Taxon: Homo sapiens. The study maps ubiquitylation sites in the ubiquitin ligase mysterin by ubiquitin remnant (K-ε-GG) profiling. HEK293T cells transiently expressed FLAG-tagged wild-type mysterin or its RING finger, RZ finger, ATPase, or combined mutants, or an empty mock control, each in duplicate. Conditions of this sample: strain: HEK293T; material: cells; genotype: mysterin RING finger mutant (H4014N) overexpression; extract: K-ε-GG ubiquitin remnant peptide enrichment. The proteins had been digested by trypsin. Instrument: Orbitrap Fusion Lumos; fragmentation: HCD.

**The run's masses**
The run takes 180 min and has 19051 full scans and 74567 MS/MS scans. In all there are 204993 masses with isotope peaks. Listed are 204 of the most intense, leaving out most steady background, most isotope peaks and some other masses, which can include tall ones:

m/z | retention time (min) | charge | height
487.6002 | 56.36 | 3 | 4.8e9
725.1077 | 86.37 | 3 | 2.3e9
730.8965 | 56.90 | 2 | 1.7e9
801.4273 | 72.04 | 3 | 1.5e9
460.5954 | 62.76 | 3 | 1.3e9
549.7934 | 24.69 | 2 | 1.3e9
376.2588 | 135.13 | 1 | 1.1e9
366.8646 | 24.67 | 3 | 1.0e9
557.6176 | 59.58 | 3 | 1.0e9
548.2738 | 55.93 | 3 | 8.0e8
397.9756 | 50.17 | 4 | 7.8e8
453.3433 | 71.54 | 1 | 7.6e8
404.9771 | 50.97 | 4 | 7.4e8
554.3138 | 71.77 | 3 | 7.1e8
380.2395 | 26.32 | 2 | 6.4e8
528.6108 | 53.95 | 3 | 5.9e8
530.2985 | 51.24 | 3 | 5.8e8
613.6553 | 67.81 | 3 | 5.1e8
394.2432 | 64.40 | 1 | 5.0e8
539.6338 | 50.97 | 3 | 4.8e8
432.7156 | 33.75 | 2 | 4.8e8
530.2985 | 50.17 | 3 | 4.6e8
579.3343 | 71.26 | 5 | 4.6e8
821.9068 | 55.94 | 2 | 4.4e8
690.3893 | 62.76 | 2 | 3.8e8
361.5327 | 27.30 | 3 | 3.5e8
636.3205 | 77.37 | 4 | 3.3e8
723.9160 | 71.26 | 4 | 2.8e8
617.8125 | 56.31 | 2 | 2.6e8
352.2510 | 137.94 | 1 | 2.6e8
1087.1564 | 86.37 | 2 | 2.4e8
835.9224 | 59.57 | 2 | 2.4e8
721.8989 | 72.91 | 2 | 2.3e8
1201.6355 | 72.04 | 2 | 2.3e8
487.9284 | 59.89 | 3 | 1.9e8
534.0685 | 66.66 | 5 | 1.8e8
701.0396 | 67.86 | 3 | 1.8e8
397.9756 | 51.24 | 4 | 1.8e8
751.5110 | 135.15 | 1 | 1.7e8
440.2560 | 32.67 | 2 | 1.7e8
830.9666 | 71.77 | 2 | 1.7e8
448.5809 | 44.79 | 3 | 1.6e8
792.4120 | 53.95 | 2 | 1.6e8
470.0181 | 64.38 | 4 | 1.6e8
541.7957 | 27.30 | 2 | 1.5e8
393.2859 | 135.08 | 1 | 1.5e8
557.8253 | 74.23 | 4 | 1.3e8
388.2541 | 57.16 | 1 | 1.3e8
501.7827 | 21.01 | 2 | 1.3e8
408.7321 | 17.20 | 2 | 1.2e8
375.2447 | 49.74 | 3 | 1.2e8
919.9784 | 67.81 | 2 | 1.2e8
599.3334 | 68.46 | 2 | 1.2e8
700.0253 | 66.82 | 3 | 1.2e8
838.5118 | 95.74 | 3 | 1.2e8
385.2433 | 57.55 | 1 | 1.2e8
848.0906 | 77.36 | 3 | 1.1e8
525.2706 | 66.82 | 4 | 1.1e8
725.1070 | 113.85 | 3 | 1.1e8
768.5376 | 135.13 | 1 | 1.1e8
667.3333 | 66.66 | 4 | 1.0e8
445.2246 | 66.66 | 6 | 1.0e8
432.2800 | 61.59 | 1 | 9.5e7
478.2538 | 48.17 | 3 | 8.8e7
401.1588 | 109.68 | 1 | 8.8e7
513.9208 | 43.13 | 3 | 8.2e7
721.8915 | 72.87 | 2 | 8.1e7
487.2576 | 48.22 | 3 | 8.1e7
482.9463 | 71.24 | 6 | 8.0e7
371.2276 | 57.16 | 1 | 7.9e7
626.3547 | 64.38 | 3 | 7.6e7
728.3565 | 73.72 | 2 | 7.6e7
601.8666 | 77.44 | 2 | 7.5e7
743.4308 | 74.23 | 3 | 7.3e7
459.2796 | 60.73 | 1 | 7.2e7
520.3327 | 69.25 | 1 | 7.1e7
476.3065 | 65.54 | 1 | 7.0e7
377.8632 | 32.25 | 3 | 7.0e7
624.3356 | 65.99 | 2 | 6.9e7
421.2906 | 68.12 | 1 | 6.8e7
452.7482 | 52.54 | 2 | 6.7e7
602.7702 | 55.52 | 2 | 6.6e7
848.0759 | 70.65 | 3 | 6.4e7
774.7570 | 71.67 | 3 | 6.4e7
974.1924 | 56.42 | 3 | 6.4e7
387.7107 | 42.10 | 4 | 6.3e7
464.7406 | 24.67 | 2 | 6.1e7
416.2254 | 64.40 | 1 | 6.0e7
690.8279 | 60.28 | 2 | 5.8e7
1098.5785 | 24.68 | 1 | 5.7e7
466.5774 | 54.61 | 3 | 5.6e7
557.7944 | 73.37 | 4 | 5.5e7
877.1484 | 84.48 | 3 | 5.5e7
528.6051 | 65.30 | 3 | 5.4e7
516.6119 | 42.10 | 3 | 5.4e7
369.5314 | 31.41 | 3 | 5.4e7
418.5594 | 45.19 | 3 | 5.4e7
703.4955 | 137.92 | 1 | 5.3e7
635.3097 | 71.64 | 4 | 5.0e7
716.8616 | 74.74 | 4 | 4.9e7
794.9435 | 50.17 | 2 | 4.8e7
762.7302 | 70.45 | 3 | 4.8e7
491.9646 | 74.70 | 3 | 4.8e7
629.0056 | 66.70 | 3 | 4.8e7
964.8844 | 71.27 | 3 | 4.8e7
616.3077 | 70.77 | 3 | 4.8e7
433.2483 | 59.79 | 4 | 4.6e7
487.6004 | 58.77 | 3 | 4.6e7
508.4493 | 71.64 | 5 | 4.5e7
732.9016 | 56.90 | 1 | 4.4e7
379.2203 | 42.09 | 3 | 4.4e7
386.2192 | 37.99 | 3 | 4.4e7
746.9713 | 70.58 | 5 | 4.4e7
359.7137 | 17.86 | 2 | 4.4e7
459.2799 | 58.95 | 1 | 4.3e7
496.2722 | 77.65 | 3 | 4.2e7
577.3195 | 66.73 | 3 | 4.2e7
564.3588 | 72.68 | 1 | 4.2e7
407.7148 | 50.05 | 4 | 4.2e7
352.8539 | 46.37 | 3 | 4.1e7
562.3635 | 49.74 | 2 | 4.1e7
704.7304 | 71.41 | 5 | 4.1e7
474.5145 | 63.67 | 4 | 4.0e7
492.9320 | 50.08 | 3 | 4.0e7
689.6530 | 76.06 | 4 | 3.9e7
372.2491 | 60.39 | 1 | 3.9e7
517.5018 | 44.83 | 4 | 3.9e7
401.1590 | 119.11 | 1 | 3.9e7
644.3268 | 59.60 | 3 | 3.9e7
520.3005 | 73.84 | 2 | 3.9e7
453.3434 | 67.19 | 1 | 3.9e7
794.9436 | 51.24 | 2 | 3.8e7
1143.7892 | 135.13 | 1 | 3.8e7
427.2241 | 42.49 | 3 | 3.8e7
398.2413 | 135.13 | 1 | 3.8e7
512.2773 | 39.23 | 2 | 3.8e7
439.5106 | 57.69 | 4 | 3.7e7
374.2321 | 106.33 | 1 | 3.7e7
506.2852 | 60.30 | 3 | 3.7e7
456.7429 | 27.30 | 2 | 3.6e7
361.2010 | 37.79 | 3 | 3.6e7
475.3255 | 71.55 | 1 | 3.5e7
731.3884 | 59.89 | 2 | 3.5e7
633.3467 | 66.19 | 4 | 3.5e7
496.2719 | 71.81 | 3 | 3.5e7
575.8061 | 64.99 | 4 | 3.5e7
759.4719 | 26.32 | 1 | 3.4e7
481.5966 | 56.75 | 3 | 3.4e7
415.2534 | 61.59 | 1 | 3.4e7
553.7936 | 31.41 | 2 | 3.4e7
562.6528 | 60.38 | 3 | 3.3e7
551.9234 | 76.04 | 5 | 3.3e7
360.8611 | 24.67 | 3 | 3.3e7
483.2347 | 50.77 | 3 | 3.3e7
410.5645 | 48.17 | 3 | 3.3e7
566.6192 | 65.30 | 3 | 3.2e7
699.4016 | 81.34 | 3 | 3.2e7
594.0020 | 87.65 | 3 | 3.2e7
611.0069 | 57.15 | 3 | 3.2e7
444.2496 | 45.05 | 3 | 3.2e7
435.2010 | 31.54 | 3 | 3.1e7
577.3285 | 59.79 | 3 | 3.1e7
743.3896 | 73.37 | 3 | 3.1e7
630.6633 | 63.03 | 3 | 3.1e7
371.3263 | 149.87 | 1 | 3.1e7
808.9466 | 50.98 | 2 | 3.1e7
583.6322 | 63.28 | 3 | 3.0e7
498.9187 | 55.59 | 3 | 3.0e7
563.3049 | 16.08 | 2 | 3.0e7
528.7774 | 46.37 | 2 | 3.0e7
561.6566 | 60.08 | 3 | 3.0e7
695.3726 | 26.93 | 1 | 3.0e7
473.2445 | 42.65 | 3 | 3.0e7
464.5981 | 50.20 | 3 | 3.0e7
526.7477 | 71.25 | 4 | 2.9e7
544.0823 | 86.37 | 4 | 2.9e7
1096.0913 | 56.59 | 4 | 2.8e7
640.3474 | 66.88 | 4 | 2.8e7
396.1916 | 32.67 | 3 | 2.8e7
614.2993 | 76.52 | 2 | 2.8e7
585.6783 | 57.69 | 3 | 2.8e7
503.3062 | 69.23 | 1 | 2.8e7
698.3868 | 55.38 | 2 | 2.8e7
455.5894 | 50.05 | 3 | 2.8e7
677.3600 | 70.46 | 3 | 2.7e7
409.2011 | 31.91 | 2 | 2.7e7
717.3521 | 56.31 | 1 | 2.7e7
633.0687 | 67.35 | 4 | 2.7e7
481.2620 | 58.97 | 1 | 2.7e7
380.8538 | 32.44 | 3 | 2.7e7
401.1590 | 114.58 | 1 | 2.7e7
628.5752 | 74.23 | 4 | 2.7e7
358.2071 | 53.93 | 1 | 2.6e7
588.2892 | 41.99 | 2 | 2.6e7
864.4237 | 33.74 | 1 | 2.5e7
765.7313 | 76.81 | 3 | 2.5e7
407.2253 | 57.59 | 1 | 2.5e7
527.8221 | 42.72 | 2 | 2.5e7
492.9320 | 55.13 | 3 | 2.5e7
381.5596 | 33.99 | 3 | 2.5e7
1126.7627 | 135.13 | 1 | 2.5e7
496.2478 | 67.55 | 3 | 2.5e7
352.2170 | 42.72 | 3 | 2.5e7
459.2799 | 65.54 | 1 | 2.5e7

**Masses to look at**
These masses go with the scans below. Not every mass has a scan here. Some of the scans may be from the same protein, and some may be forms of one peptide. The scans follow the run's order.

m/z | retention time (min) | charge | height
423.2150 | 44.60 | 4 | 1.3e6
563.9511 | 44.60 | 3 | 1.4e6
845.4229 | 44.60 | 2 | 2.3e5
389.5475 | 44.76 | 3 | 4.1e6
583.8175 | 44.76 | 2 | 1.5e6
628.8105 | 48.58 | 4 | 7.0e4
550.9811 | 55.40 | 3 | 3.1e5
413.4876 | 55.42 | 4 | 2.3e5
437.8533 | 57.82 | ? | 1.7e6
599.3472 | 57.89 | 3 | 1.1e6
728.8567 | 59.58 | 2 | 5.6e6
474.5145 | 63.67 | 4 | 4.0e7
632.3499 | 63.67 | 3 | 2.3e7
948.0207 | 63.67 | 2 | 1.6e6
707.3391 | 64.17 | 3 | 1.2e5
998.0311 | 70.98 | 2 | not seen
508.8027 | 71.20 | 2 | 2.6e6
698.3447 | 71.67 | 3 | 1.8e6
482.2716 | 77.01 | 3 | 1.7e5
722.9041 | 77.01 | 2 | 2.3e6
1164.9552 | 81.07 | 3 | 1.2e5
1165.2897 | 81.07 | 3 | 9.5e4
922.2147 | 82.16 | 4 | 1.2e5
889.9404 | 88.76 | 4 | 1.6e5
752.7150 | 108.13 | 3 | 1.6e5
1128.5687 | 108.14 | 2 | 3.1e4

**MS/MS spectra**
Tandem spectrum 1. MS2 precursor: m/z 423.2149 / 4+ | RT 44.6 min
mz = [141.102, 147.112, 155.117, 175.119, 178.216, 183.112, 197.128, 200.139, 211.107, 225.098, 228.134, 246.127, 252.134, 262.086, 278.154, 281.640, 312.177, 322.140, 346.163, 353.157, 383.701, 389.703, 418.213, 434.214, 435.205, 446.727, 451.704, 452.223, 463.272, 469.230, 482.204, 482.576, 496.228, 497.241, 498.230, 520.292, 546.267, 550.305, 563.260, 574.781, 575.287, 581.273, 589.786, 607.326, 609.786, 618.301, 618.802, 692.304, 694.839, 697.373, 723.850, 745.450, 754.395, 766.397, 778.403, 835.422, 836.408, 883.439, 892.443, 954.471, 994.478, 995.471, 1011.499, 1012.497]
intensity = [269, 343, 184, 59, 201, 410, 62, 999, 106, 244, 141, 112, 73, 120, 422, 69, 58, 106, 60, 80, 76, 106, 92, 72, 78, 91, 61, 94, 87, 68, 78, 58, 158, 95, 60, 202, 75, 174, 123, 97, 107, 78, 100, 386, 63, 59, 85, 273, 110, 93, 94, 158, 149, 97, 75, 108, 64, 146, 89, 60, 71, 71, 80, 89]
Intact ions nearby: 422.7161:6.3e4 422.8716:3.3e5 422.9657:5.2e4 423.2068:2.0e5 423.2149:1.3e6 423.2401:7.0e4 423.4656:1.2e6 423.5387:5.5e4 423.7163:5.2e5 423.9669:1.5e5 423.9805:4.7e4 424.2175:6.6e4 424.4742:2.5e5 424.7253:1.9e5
Call: NIQVSHQEFSK(gg)MK
ID confidence: 99%
Other possibilities: none
Peaks accounted for: 200.139 a2 | 278.154 y2 | 607.326 y4 | 147.112 y1 | 520.292 y3 | 754.395 y5 | 883.439 y6 | 228.134 b2 | 575.287 y8(2+)+i | 211.107 b2-NH3 | 574.781 y8(2+) | 497.241 y7-H2O(2+) | 452.223 internal QVSH | 1012.497 y7+i | 618.802 y9(2+)+i | 353.157 internal SHQ | 1011.499 y7 | 482.204 internal SHQE | 252.134 y5(3+) | 994.478 y7-NH3 | 609.786 y9-NH3(2+) | 618.301 y9(2+)

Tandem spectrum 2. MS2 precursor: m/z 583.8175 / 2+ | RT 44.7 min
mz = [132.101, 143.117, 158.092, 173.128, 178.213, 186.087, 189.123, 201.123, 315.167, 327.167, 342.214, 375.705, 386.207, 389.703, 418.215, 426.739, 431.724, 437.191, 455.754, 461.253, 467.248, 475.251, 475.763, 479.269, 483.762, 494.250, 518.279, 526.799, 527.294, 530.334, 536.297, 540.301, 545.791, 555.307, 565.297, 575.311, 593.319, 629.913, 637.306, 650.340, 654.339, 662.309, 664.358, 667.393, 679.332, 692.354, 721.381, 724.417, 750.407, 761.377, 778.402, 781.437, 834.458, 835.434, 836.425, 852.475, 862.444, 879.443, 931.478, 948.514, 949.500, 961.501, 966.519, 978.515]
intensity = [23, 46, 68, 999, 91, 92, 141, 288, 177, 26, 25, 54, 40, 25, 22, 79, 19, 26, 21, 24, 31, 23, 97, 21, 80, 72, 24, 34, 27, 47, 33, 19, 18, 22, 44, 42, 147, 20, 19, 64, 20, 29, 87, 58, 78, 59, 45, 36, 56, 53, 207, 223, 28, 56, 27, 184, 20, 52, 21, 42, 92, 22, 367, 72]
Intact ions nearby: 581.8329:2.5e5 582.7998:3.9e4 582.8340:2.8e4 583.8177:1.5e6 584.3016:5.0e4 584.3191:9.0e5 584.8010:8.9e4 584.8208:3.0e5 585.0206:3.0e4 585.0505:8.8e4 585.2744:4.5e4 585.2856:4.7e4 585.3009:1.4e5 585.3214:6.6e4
Call: SINAGGHK(gg)VGL
ID confidence: 99%
Other possibilities: none
Peaks accounted for: 173.128 a2 | 966.519 y9 | 201.123 b2 | 781.437 y7 | 852.475 y8 | 315.167 b3 | 189.123 y2 | 949.500 y9-NH3 | 186.087 internal NA | 483.762 y9(2+) | 426.739 y8(2+) | 494.250 internal GGHK(gg) | 978.515 b9 | 158.092 internal NA-CO | 667.393 y5 | 835.434 y8-NH3 | 879.443 b8 | 530.334 y4 | 575.311 prec-NH3(2+) | 386.207 b4 | 724.417 y6 | 536.297 internal GHK(gg)V | 342.214 internal K(gg)V | 518.279 b10(2+) | 132.101 y1 | 475.251 y9-NH3(2+) | 961.501 b9-NH3 | 540.301 y10(2+) | 637.306 b7

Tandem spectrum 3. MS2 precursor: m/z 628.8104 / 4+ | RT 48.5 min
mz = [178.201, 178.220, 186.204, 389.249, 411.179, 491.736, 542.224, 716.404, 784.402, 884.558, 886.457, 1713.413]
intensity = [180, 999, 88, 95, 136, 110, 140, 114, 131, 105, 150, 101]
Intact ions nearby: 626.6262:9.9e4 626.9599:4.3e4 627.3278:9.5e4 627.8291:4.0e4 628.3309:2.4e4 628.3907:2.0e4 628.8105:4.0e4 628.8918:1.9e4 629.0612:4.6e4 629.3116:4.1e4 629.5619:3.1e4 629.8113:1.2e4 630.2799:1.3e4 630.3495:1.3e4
Call: HC(cam)IMQANAEYHQSILAK(gg)QQK
ID confidence: 55%
Other possibilities: none
Peaks accounted for: 886.457 y14(2+) | 542.224 b4 | 411.179 b3 | 716.404 y5

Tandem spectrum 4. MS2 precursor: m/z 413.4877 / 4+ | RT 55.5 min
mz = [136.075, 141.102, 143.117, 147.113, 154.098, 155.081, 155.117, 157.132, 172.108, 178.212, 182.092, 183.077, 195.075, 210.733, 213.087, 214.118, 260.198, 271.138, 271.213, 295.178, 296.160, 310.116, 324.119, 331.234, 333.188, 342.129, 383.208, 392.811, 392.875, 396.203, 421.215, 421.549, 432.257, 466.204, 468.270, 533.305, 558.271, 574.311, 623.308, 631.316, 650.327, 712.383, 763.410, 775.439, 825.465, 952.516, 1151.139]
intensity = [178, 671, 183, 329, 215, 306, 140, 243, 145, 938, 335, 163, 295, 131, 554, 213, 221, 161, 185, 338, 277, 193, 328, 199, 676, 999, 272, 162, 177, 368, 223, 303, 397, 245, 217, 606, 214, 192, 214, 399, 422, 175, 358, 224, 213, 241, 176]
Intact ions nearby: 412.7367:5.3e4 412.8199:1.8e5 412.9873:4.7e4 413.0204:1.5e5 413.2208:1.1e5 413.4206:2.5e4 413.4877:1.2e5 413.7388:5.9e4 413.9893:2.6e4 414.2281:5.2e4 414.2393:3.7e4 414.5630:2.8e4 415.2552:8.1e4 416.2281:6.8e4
Call: LQHAAELIK(gg)TVASR
ID confidence: 90%
Other possibilities: none
Peaks accounted for: 333.188 y3 | 533.305 y5 | 650.327 b6 | 432.257 y4 | 763.410 b7 | 775.439 y6

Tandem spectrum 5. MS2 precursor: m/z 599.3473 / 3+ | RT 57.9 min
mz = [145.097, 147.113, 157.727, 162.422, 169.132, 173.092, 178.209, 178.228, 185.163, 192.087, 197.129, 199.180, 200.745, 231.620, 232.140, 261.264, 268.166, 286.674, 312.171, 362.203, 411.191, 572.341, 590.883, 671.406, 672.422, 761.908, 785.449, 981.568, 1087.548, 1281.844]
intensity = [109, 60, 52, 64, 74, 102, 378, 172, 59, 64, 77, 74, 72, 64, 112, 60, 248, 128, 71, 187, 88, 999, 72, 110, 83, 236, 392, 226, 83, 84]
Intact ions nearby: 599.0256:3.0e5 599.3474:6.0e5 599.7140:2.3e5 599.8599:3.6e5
Call: ATLVK(gg)STPVNVPISQK
ID confidence: 90%
Other possibilities: none
Peaks accounted for: 572.341 y5 | 785.449 y7 | 268.166 b3-H2O | 981.568 y9 | 362.203 y3 | 286.674 y5(2+) | 671.406 y6 | 145.097 a2 | 173.092 b2 | 197.129 internal PV | 169.132 internal PV-CO | 147.113 y1

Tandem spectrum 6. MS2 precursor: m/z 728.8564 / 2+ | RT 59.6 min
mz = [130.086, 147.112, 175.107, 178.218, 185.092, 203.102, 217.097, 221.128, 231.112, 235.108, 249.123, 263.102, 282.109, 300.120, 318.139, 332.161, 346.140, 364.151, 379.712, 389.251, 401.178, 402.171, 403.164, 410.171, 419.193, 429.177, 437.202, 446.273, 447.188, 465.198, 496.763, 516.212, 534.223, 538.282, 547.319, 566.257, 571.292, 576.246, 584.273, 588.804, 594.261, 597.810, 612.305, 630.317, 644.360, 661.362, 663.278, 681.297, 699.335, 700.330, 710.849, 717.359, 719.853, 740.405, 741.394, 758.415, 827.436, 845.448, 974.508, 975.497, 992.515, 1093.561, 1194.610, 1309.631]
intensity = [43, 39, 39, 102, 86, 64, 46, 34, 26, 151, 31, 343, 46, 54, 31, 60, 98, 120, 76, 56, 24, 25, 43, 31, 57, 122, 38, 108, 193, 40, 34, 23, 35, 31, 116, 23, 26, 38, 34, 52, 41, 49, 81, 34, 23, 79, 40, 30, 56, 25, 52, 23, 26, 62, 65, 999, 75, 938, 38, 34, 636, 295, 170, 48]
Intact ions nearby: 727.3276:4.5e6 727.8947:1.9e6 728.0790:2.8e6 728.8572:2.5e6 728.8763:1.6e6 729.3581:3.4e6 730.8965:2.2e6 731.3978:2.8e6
Call: FDTTFSPNTGK(gg)K
ID confidence: 99%
Other possibilities: none
Peaks accounted for: 758.415 y6 | 845.448 y7 | 992.515 y8 | 263.102 b2 | 1093.561 y9 | 447.188 b4-H2O | 1194.610 y10 | 235.108 a2 | 364.151 b3 | 547.319 y4 | 446.273 y3 | 346.140 b3-H2O | 185.092 internal SP | 612.305 internal PNTGK(gg) | 661.362 y5 | 379.712 y6(2+) | 827.436 y7-H2O | 741.394 y6-NH3 | 203.102 internal TT | 740.405 y6-H2O | 332.161 internal FSP | 389.251 y2 | 588.804 y10-H2O(2+) | 597.810 y10(2+) | 1309.631 y11 | 130.086 y1-NH3 | 594.261 b5-H2O | 465.198 b4 | 175.107 internal TT-CO | 147.112 y1 | 437.202 a4 | 974.508 y8-H2O | 496.763 y8(2+) | 221.128 internal TF-CO | 975.497 y8-NH3 | 538.282 y9-H2O(2+) | 249.123 internal TF | 231.112 internal TF-H2O | 719.853 prec-H2O(2+)

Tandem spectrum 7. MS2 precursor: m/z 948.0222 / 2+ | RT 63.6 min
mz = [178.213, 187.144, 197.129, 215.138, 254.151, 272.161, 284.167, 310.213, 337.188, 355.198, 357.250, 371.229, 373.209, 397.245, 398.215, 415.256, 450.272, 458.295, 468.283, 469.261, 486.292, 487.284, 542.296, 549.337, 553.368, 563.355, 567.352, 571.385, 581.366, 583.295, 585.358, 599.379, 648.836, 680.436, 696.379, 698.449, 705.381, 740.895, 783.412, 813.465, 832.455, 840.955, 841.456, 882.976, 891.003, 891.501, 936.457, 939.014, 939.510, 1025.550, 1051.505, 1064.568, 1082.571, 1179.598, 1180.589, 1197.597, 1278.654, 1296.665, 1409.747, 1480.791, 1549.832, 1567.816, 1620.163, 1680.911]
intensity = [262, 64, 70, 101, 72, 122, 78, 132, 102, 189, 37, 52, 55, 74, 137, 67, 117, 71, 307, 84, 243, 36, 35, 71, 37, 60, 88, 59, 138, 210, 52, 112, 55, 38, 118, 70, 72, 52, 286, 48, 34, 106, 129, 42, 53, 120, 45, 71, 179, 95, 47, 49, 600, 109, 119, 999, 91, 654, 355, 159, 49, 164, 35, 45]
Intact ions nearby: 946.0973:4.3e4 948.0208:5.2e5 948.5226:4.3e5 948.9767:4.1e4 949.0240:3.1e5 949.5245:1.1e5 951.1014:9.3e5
Call: LTLSALVDGK(gg)SINAGGHK
ID confidence: 99%
Other possibilities: none
Peaks accounted for: 1197.597 y11 | 1296.665 y12 | 1082.571 y10 | 1409.747 y13 | 468.283 b5-H2O | 783.412 y8 | 486.292 b5 | 583.295 y6 | 939.510 prec-NH3(2+) | 1567.816 y15 | 1480.791 y14 | 581.366 b6-H2O | 398.215 y4 | 310.213 b3-H2O | 841.456 y16(2+)+i | 272.161 internal LSA | 696.379 y7 | 599.379 b6 | 1179.598 y11-H2O | 840.955 y16(2+) | 215.138 b2 | 1025.550 y9 | 1278.654 y12-H2O | 284.167 y2 | 397.245 b4-H2O | 254.151 internal LSA-H2O | 705.381 y13(2+) | 939.014 prec-H2O(2+) | 458.295 a5 | 197.129 b2-H2O | 698.449 b7 | 415.256 b4 | 187.144 a2 | 571.385 a6 | 373.209 internal TLSA | 648.836 y12(2+) | 371.229 internal SALV | 740.895 y14(2+) | 1064.568 y10-H2O | 813.465 b8 | 1680.911 y16 | 882.976 y17-NH3(2+) | 680.436 b7-H2O

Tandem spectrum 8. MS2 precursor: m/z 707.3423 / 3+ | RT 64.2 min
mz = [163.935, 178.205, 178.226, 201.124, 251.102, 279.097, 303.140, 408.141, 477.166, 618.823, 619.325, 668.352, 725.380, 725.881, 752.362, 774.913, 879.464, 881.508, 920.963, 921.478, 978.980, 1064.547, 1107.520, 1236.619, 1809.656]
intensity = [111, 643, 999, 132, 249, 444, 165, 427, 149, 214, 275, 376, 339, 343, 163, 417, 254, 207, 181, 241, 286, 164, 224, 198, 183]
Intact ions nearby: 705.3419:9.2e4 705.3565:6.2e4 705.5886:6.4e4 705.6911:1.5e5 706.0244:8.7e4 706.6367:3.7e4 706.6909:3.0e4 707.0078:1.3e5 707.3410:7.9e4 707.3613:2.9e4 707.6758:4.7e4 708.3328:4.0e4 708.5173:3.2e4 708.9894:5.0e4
Call: YDEYVNVK(gg)DFSDKINR picked at isotope +1
ID confidence: 90%
Other possibilities: none
Peaks accounted for: 279.097 b2 | 408.141 b3 | 774.913 y12(2+) | 668.352 y10(2+) | 725.881 y11(2+)+i | 725.380 y11(2+) | 619.325 y9(2+)+i | 879.464 y7 | 251.102 a2 | 1107.520 b8-H2O | 618.823 y9(2+) | 1236.619 y9 | 920.963 y14(2+)

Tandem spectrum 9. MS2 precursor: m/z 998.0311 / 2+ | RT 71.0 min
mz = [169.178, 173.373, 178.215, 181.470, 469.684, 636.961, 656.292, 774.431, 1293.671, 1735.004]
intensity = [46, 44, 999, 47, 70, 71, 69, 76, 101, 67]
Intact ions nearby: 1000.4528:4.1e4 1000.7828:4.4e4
Call: FGIAAK(gg)YQLDPTASISAK
ID confidence: 60%
Other possibilities: none
Peaks accounted for: 1293.671 y12 | 774.431 y8

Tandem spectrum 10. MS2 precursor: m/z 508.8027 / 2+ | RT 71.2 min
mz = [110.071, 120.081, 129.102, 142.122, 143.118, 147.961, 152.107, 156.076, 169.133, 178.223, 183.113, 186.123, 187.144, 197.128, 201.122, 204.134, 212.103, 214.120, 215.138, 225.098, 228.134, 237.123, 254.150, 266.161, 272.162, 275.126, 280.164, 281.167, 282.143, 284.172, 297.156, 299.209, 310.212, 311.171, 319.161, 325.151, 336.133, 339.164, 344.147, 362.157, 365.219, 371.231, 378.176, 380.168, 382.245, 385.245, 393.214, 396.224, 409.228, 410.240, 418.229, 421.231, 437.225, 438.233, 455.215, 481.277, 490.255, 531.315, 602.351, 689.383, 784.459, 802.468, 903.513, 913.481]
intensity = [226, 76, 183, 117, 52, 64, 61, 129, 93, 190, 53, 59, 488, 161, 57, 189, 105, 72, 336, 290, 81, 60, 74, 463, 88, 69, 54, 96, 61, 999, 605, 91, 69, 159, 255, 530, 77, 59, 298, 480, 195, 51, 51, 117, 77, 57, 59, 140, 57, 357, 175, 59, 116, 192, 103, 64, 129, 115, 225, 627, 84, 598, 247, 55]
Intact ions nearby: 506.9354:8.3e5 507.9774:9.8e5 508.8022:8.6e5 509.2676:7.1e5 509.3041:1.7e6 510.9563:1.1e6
Against scan 7, this peptide measures about 878.44 Da lighter. Recurring here: scan 7's b2. Moved by the same mass, divided by the ion's charge: scan 7's y10 to 204.134 (y2 here), y11 to 319.161 (y3 here), y12 to 418.229 (y4 here), y13 to 531.315 (y5 here), y13(2+) to 266.161 (y5(2+) here).
Call: LTLSALVDGK
ID confidence: 99%
Other possibilities: none
Peaks accounted for: 689.383 y7 | 802.468 y8 | 187.144 a2 | 266.161 y5(2+) | 215.138 b2 | 319.161 y3 | 903.513 y9 | 602.351 y6 | 204.134 y2 | 129.102 y1-H2O | 418.229 y4 | 197.128 b2-H2O | 531.315 y5 | 272.162 internal LSA | 784.459 y8-H2O | 254.150 internal LSA-H2O | 310.212 b3-H2O | 186.123 y2-H2O | 385.245 internal LSAL | 371.231 internal SALV

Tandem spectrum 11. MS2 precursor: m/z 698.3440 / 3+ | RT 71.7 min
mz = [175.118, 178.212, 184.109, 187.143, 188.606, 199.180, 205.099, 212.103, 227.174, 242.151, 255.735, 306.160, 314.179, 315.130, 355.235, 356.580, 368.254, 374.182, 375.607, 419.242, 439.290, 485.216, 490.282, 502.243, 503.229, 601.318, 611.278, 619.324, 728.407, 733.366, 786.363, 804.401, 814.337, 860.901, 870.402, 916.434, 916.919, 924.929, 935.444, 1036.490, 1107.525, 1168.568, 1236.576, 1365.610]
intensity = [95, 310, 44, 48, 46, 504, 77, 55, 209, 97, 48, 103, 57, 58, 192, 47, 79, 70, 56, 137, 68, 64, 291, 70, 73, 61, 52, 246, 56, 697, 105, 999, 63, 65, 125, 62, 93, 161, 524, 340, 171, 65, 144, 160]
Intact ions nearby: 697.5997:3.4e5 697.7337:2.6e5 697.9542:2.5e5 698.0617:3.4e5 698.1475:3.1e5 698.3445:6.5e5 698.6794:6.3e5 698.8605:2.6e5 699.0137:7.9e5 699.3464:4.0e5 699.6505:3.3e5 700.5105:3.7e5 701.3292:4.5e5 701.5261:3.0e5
Call: LLQMK(gg)EEATMANEALMR
ID confidence: 99%
Other possibilities: none
Peaks accounted for: 804.401 y7 | 733.366 y6 | 935.444 y8 | 199.180 a2 | 1036.490 y9 | 490.282 y4 | 619.324 y5 | 227.174 b2 | 355.235 b3 | 1107.525 y10 | 924.929 y15-H2O(2+) | 1365.610 y12 | 1236.576 y11 | 419.242 y3 | 306.160 y2 | 242.151 internal LQ | 175.118 y1 | 503.229 internal MK(gg)E | 374.182 internal MK(gg) | 502.243 internal QMK(gg) | 860.901 y14-H2O(2+) | 485.216 internal MK(gg)E-H2O | 601.318 y5-H2O | 315.130 internal ANE | 728.407 b5

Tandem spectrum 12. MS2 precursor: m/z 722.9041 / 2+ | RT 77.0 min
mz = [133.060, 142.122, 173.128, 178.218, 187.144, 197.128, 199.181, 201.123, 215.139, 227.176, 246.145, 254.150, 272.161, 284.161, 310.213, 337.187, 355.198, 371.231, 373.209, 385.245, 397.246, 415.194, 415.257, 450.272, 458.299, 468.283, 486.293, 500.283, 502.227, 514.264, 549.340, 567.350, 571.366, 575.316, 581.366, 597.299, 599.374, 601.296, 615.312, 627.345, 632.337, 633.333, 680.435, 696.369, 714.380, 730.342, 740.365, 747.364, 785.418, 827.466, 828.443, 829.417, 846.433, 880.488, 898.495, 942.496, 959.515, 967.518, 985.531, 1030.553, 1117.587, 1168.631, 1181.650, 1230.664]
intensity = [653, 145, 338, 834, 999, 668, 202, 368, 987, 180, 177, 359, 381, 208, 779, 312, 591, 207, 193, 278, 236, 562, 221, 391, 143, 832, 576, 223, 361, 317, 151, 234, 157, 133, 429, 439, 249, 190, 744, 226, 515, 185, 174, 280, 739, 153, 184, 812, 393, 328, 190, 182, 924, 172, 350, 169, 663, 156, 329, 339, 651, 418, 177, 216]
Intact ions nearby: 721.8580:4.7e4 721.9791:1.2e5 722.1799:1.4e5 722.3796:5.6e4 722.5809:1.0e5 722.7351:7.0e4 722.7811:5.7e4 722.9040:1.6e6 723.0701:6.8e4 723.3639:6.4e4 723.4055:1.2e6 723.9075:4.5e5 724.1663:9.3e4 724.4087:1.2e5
Compared with scan 7, the neutral mass is about 450.24 Da lighter. The peaks in common include scan 7's b2, b4, b5 and b6. Shifted by that mass: that scan's y6 to 133.060 (y1 here), y7 to 246.145 (y2 here), y9 to 575.316 (y4 here), y10 to 632.337 (y5 here), y11 to 747.364 (y6 here).
Call: LTLSALVDGK(gg)SIN
ID confidence: 99%
Other possibilities: none
Peaks accounted for: 187.144 a2 | 215.139 b2 | 846.433 y7 | 468.283 b5-H2O | 747.364 y6 | 310.213 b3-H2O | 615.312 y5-NH3 | 197.128 b2-H2O | 959.515 y8 | 133.060 y1 | 1117.587 y10 | 486.293 b5 | 415.194 internal DGK(gg) | 632.337 y5 | 581.366 b6-H2O | 272.161 internal LSA | 201.123 internal LS | 502.227 internal DGK(gg)S | 254.150 internal LSA-H2O | 1030.553 y9 | 173.128 internal LS-CO | 514.264 internal VDGK(gg) | 385.245 internal LSAL | 599.374 b6 | 397.246 b4-H2O | 500.283 internal GK(gg)SI | 415.257 b4 | 1230.664 y11 | 371.231 internal SALV | 373.209 internal TLSA | 246.145 y2 | 1181.650 b11-H2O | 680.435 b7-H2O | 942.496 y8-NH3 | 730.342 y6-NH3 | 458.299 a5 | 575.316 y4

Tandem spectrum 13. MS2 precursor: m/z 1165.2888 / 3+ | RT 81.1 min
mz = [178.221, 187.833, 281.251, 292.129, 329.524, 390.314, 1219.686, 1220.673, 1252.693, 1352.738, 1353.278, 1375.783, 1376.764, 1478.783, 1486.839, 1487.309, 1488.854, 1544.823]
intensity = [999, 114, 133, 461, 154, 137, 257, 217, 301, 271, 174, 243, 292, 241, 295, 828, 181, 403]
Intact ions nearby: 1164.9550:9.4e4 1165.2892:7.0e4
Call: YQLDPTASISAK(gg)VN(deam)NSSLIGVGYTQTLRPGVK picked at isotope +1
ID confidence: 45%
Other possibilities: YQLDPTASISAK(gg)VNN(deam)SSLIGVGYTQTLRPGVK picked at isotope +1 (confidence 45%)
Peaks accounted for (first sequence): 1487.309 y28(2+) | 292.129 b2 | 1544.823 y29(2+) | 1252.693 y23(2+) | 1352.738 y25(2+) | 1219.686 y11 | 1375.783 y13 | 1478.783 y28-NH3(2+) | 1488.854 y14

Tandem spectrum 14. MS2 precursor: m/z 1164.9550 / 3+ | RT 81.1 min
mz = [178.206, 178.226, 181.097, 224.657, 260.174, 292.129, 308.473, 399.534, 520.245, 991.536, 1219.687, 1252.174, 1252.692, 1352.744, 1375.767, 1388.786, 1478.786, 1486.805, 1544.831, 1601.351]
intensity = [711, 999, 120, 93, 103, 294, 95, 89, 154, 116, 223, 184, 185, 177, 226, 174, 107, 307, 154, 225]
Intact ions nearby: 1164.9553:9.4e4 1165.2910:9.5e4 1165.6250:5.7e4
Call: YQLDPTASISAK(gg)VNNSSLIGVGYTQTLRPGVK picked at isotope +1
ID confidence: 55%
Other possibilities: none
Peaks accounted for: 1486.805 y28(2+) | 292.129 b2 | 1375.767 y13 | 1219.687 y11 | 1252.174 y23(2+) | 520.245 b4

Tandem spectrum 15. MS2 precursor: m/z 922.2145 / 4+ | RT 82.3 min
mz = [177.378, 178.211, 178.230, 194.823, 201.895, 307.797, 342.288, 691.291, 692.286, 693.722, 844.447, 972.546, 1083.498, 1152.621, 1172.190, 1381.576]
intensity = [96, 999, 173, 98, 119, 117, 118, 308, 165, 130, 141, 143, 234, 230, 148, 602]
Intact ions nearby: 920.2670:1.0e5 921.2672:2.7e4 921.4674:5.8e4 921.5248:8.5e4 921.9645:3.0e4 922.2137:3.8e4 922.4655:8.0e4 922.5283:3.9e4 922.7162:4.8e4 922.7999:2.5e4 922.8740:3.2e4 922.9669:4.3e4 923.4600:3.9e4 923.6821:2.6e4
Call: KTSEVDLAKPLVK(gg)FIQQTYPSGGEEQAQYC(cam)R picked at isotope +1
ID confidence: 40%
Other possibilities: KTSEVDLAK(gg)PLVKFIQQTYPSGGEEQAQYC(cam)R picked at isotope +1 (confidence 15%); K(gg)TSEVDLAKPLVKFIQQTYPSGGEEQAQYC(cam)R picked at isotope +1 (confidence 5%)
The fragments leave the site open.
Peaks accounted for (first sequence): 1381.576 y12 | 691.291 y12(2+) | 1152.621 b19(2+) | 972.546 b9 | 844.447 b8

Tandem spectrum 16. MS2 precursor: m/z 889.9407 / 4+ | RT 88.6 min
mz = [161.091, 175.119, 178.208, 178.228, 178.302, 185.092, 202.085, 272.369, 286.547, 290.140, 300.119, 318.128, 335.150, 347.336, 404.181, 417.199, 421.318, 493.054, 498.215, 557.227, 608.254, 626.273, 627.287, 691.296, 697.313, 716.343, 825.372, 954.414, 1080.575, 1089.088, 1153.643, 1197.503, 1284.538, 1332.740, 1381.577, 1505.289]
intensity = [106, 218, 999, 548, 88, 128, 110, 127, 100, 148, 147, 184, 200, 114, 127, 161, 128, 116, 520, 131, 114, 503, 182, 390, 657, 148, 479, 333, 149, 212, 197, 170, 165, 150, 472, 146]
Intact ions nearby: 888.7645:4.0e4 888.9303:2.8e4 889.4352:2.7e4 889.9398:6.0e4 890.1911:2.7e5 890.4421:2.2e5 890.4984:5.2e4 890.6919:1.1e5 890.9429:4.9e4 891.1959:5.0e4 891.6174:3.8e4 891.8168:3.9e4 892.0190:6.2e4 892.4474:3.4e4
Call: TSEVDLAKPLVK(gg)FIQQTYPSGGEEQAQYC(cam)R
ID confidence: 75%
Other possibilities: TSEVDLAK(gg)PLVKFIQQTYPSGGEEQAQYC(cam)R (confidence 15%)
The fragments leave the site open.
Peaks accounted for (first sequence): 697.313 y5 | 498.215 y3 | 626.273 y4 | 825.372 y6 | 1381.577 y12 | 691.296 y12(2+) | 954.414 y7 | 175.119 y1 | 335.150 y2 | 1153.643 b11 | 318.128 b3 | 1197.503 y10 | 1284.538 y11 | 417.199 b4 | 716.343 b7 | 290.140 a3 | 300.119 b3-H2O | 185.092 internal PS | 161.091 a2

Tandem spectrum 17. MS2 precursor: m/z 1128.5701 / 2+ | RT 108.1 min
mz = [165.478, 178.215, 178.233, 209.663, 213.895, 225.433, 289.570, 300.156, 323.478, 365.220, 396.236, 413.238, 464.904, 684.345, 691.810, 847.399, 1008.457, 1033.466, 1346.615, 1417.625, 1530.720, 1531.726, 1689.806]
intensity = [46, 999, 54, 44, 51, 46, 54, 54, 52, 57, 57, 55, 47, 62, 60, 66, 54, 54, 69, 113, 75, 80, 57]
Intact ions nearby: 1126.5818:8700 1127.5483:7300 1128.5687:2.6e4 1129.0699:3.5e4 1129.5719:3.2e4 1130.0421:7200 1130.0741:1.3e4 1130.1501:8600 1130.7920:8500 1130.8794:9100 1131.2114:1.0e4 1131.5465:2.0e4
Call: DAIIAK(gg)LANQAADYFGDAFK
ID confidence: 90%
Other possibilities: none
Peaks accounted for: 1417.625 y13 | 1531.726 y14+i | 1530.720 y14 | 1346.615 y12 | 847.399 y7 | 684.345 y6 | 365.220 y3 | 413.238 b4 | 1033.466 y9 | 300.156 b3

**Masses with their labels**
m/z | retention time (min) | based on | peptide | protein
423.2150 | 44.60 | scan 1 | NIQVSHQEFSK(gg)MK | PDCD6IP
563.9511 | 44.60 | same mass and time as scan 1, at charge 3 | NIQVSHQEFSK(gg)MK | PDCD6IP
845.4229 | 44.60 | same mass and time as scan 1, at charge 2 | NIQVSHQEFSK(gg)MK | PDCD6IP
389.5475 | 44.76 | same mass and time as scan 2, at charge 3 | SINAGGHK(gg)VGL | VDAC2
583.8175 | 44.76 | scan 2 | SINAGGHK(gg)VGL | VDAC2
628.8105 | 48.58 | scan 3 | HC(cam)IMQANAEYHQSILAK(gg)QQK (uncertain) | PDCD6IP, if the peptide is right
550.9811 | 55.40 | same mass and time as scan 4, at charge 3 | LQHAAELIK(gg)TVASR | PDCD6IP
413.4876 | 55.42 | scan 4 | LQHAAELIK(gg)TVASR | PDCD6IP
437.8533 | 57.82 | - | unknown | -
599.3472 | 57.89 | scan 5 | ATLVK(gg)STPVNVPISQK | PDCD6IP
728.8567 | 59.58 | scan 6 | FDTTFSPNTGK(gg)K | VDAC2
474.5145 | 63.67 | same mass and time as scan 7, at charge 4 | LTLSALVDGK(gg)SINAGGHK | VDAC2
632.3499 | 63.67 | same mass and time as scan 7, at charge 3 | LTLSALVDGK(gg)SINAGGHK | VDAC2
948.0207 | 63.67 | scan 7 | LTLSALVDGK(gg)SINAGGHK | VDAC2
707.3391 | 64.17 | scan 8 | YDEYVNVK(gg)DFSDKINR picked at isotope +1 | PDCD6IP
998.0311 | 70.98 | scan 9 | FGIAAK(gg)YQLDPTASISAK (uncertain) | VDAC2, if the peptide is right
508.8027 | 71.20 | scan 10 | LTLSALVDGK | VDAC2
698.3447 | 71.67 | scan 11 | LLQMK(gg)EEATMANEALMR | NF2
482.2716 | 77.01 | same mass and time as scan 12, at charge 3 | LTLSALVDGK(gg)SIN | VDAC2
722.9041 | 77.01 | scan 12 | LTLSALVDGK(gg)SIN | VDAC2
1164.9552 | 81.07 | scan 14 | YQLDPTASISAK(gg)VNNSSLIGVGYTQTLRPGVK picked at isotope +1 (uncertain) | VDAC2, if the peptide is right
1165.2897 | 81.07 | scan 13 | YQLDPTASISAK(gg)VN(deam)NSSLIGVGYTQTLRPGVK picked at isotope +1 (uncertain) | VDAC2
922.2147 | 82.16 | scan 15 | KTSEVDLAKPLVK(gg)FIQQTYPSGGEEQAQYC(cam)R picked at isotope +1 (only a guess) | PDCD6IP, if the peptide is right
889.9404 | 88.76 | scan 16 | TSEVDLAKPLVK(gg)FIQQTYPSGGEEQAQYC(cam)R (site uncertain) | PDCD6IP
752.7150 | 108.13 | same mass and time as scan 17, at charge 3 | DAIIAK(gg)LANQAADYFGDAFK | PDCD6IP
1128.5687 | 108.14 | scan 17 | DAIIAK(gg)LANQAADYFGDAFK | PDCD6IP

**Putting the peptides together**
- Scans 1, 4, 5, 8, 16 and 17: 6 peptides of Programmed cell death 6-interacting protein (PDCD6IP, Q8WUM4). These scans cover residues 12-41, 210-229, 277-306, 335-350 and 628-640 of its 868 residues. Scans 3 and 15 may belong here too.
- Scans 2, 6, 7, 10, 12 and 13: 6 peptides of Non-selective voltage-gated ion channel VDAC2 (VDAC2, P45880). These scans cover residues 110-121 and 236-288 of its 294 residues. Scans 9 and 14 may belong here too.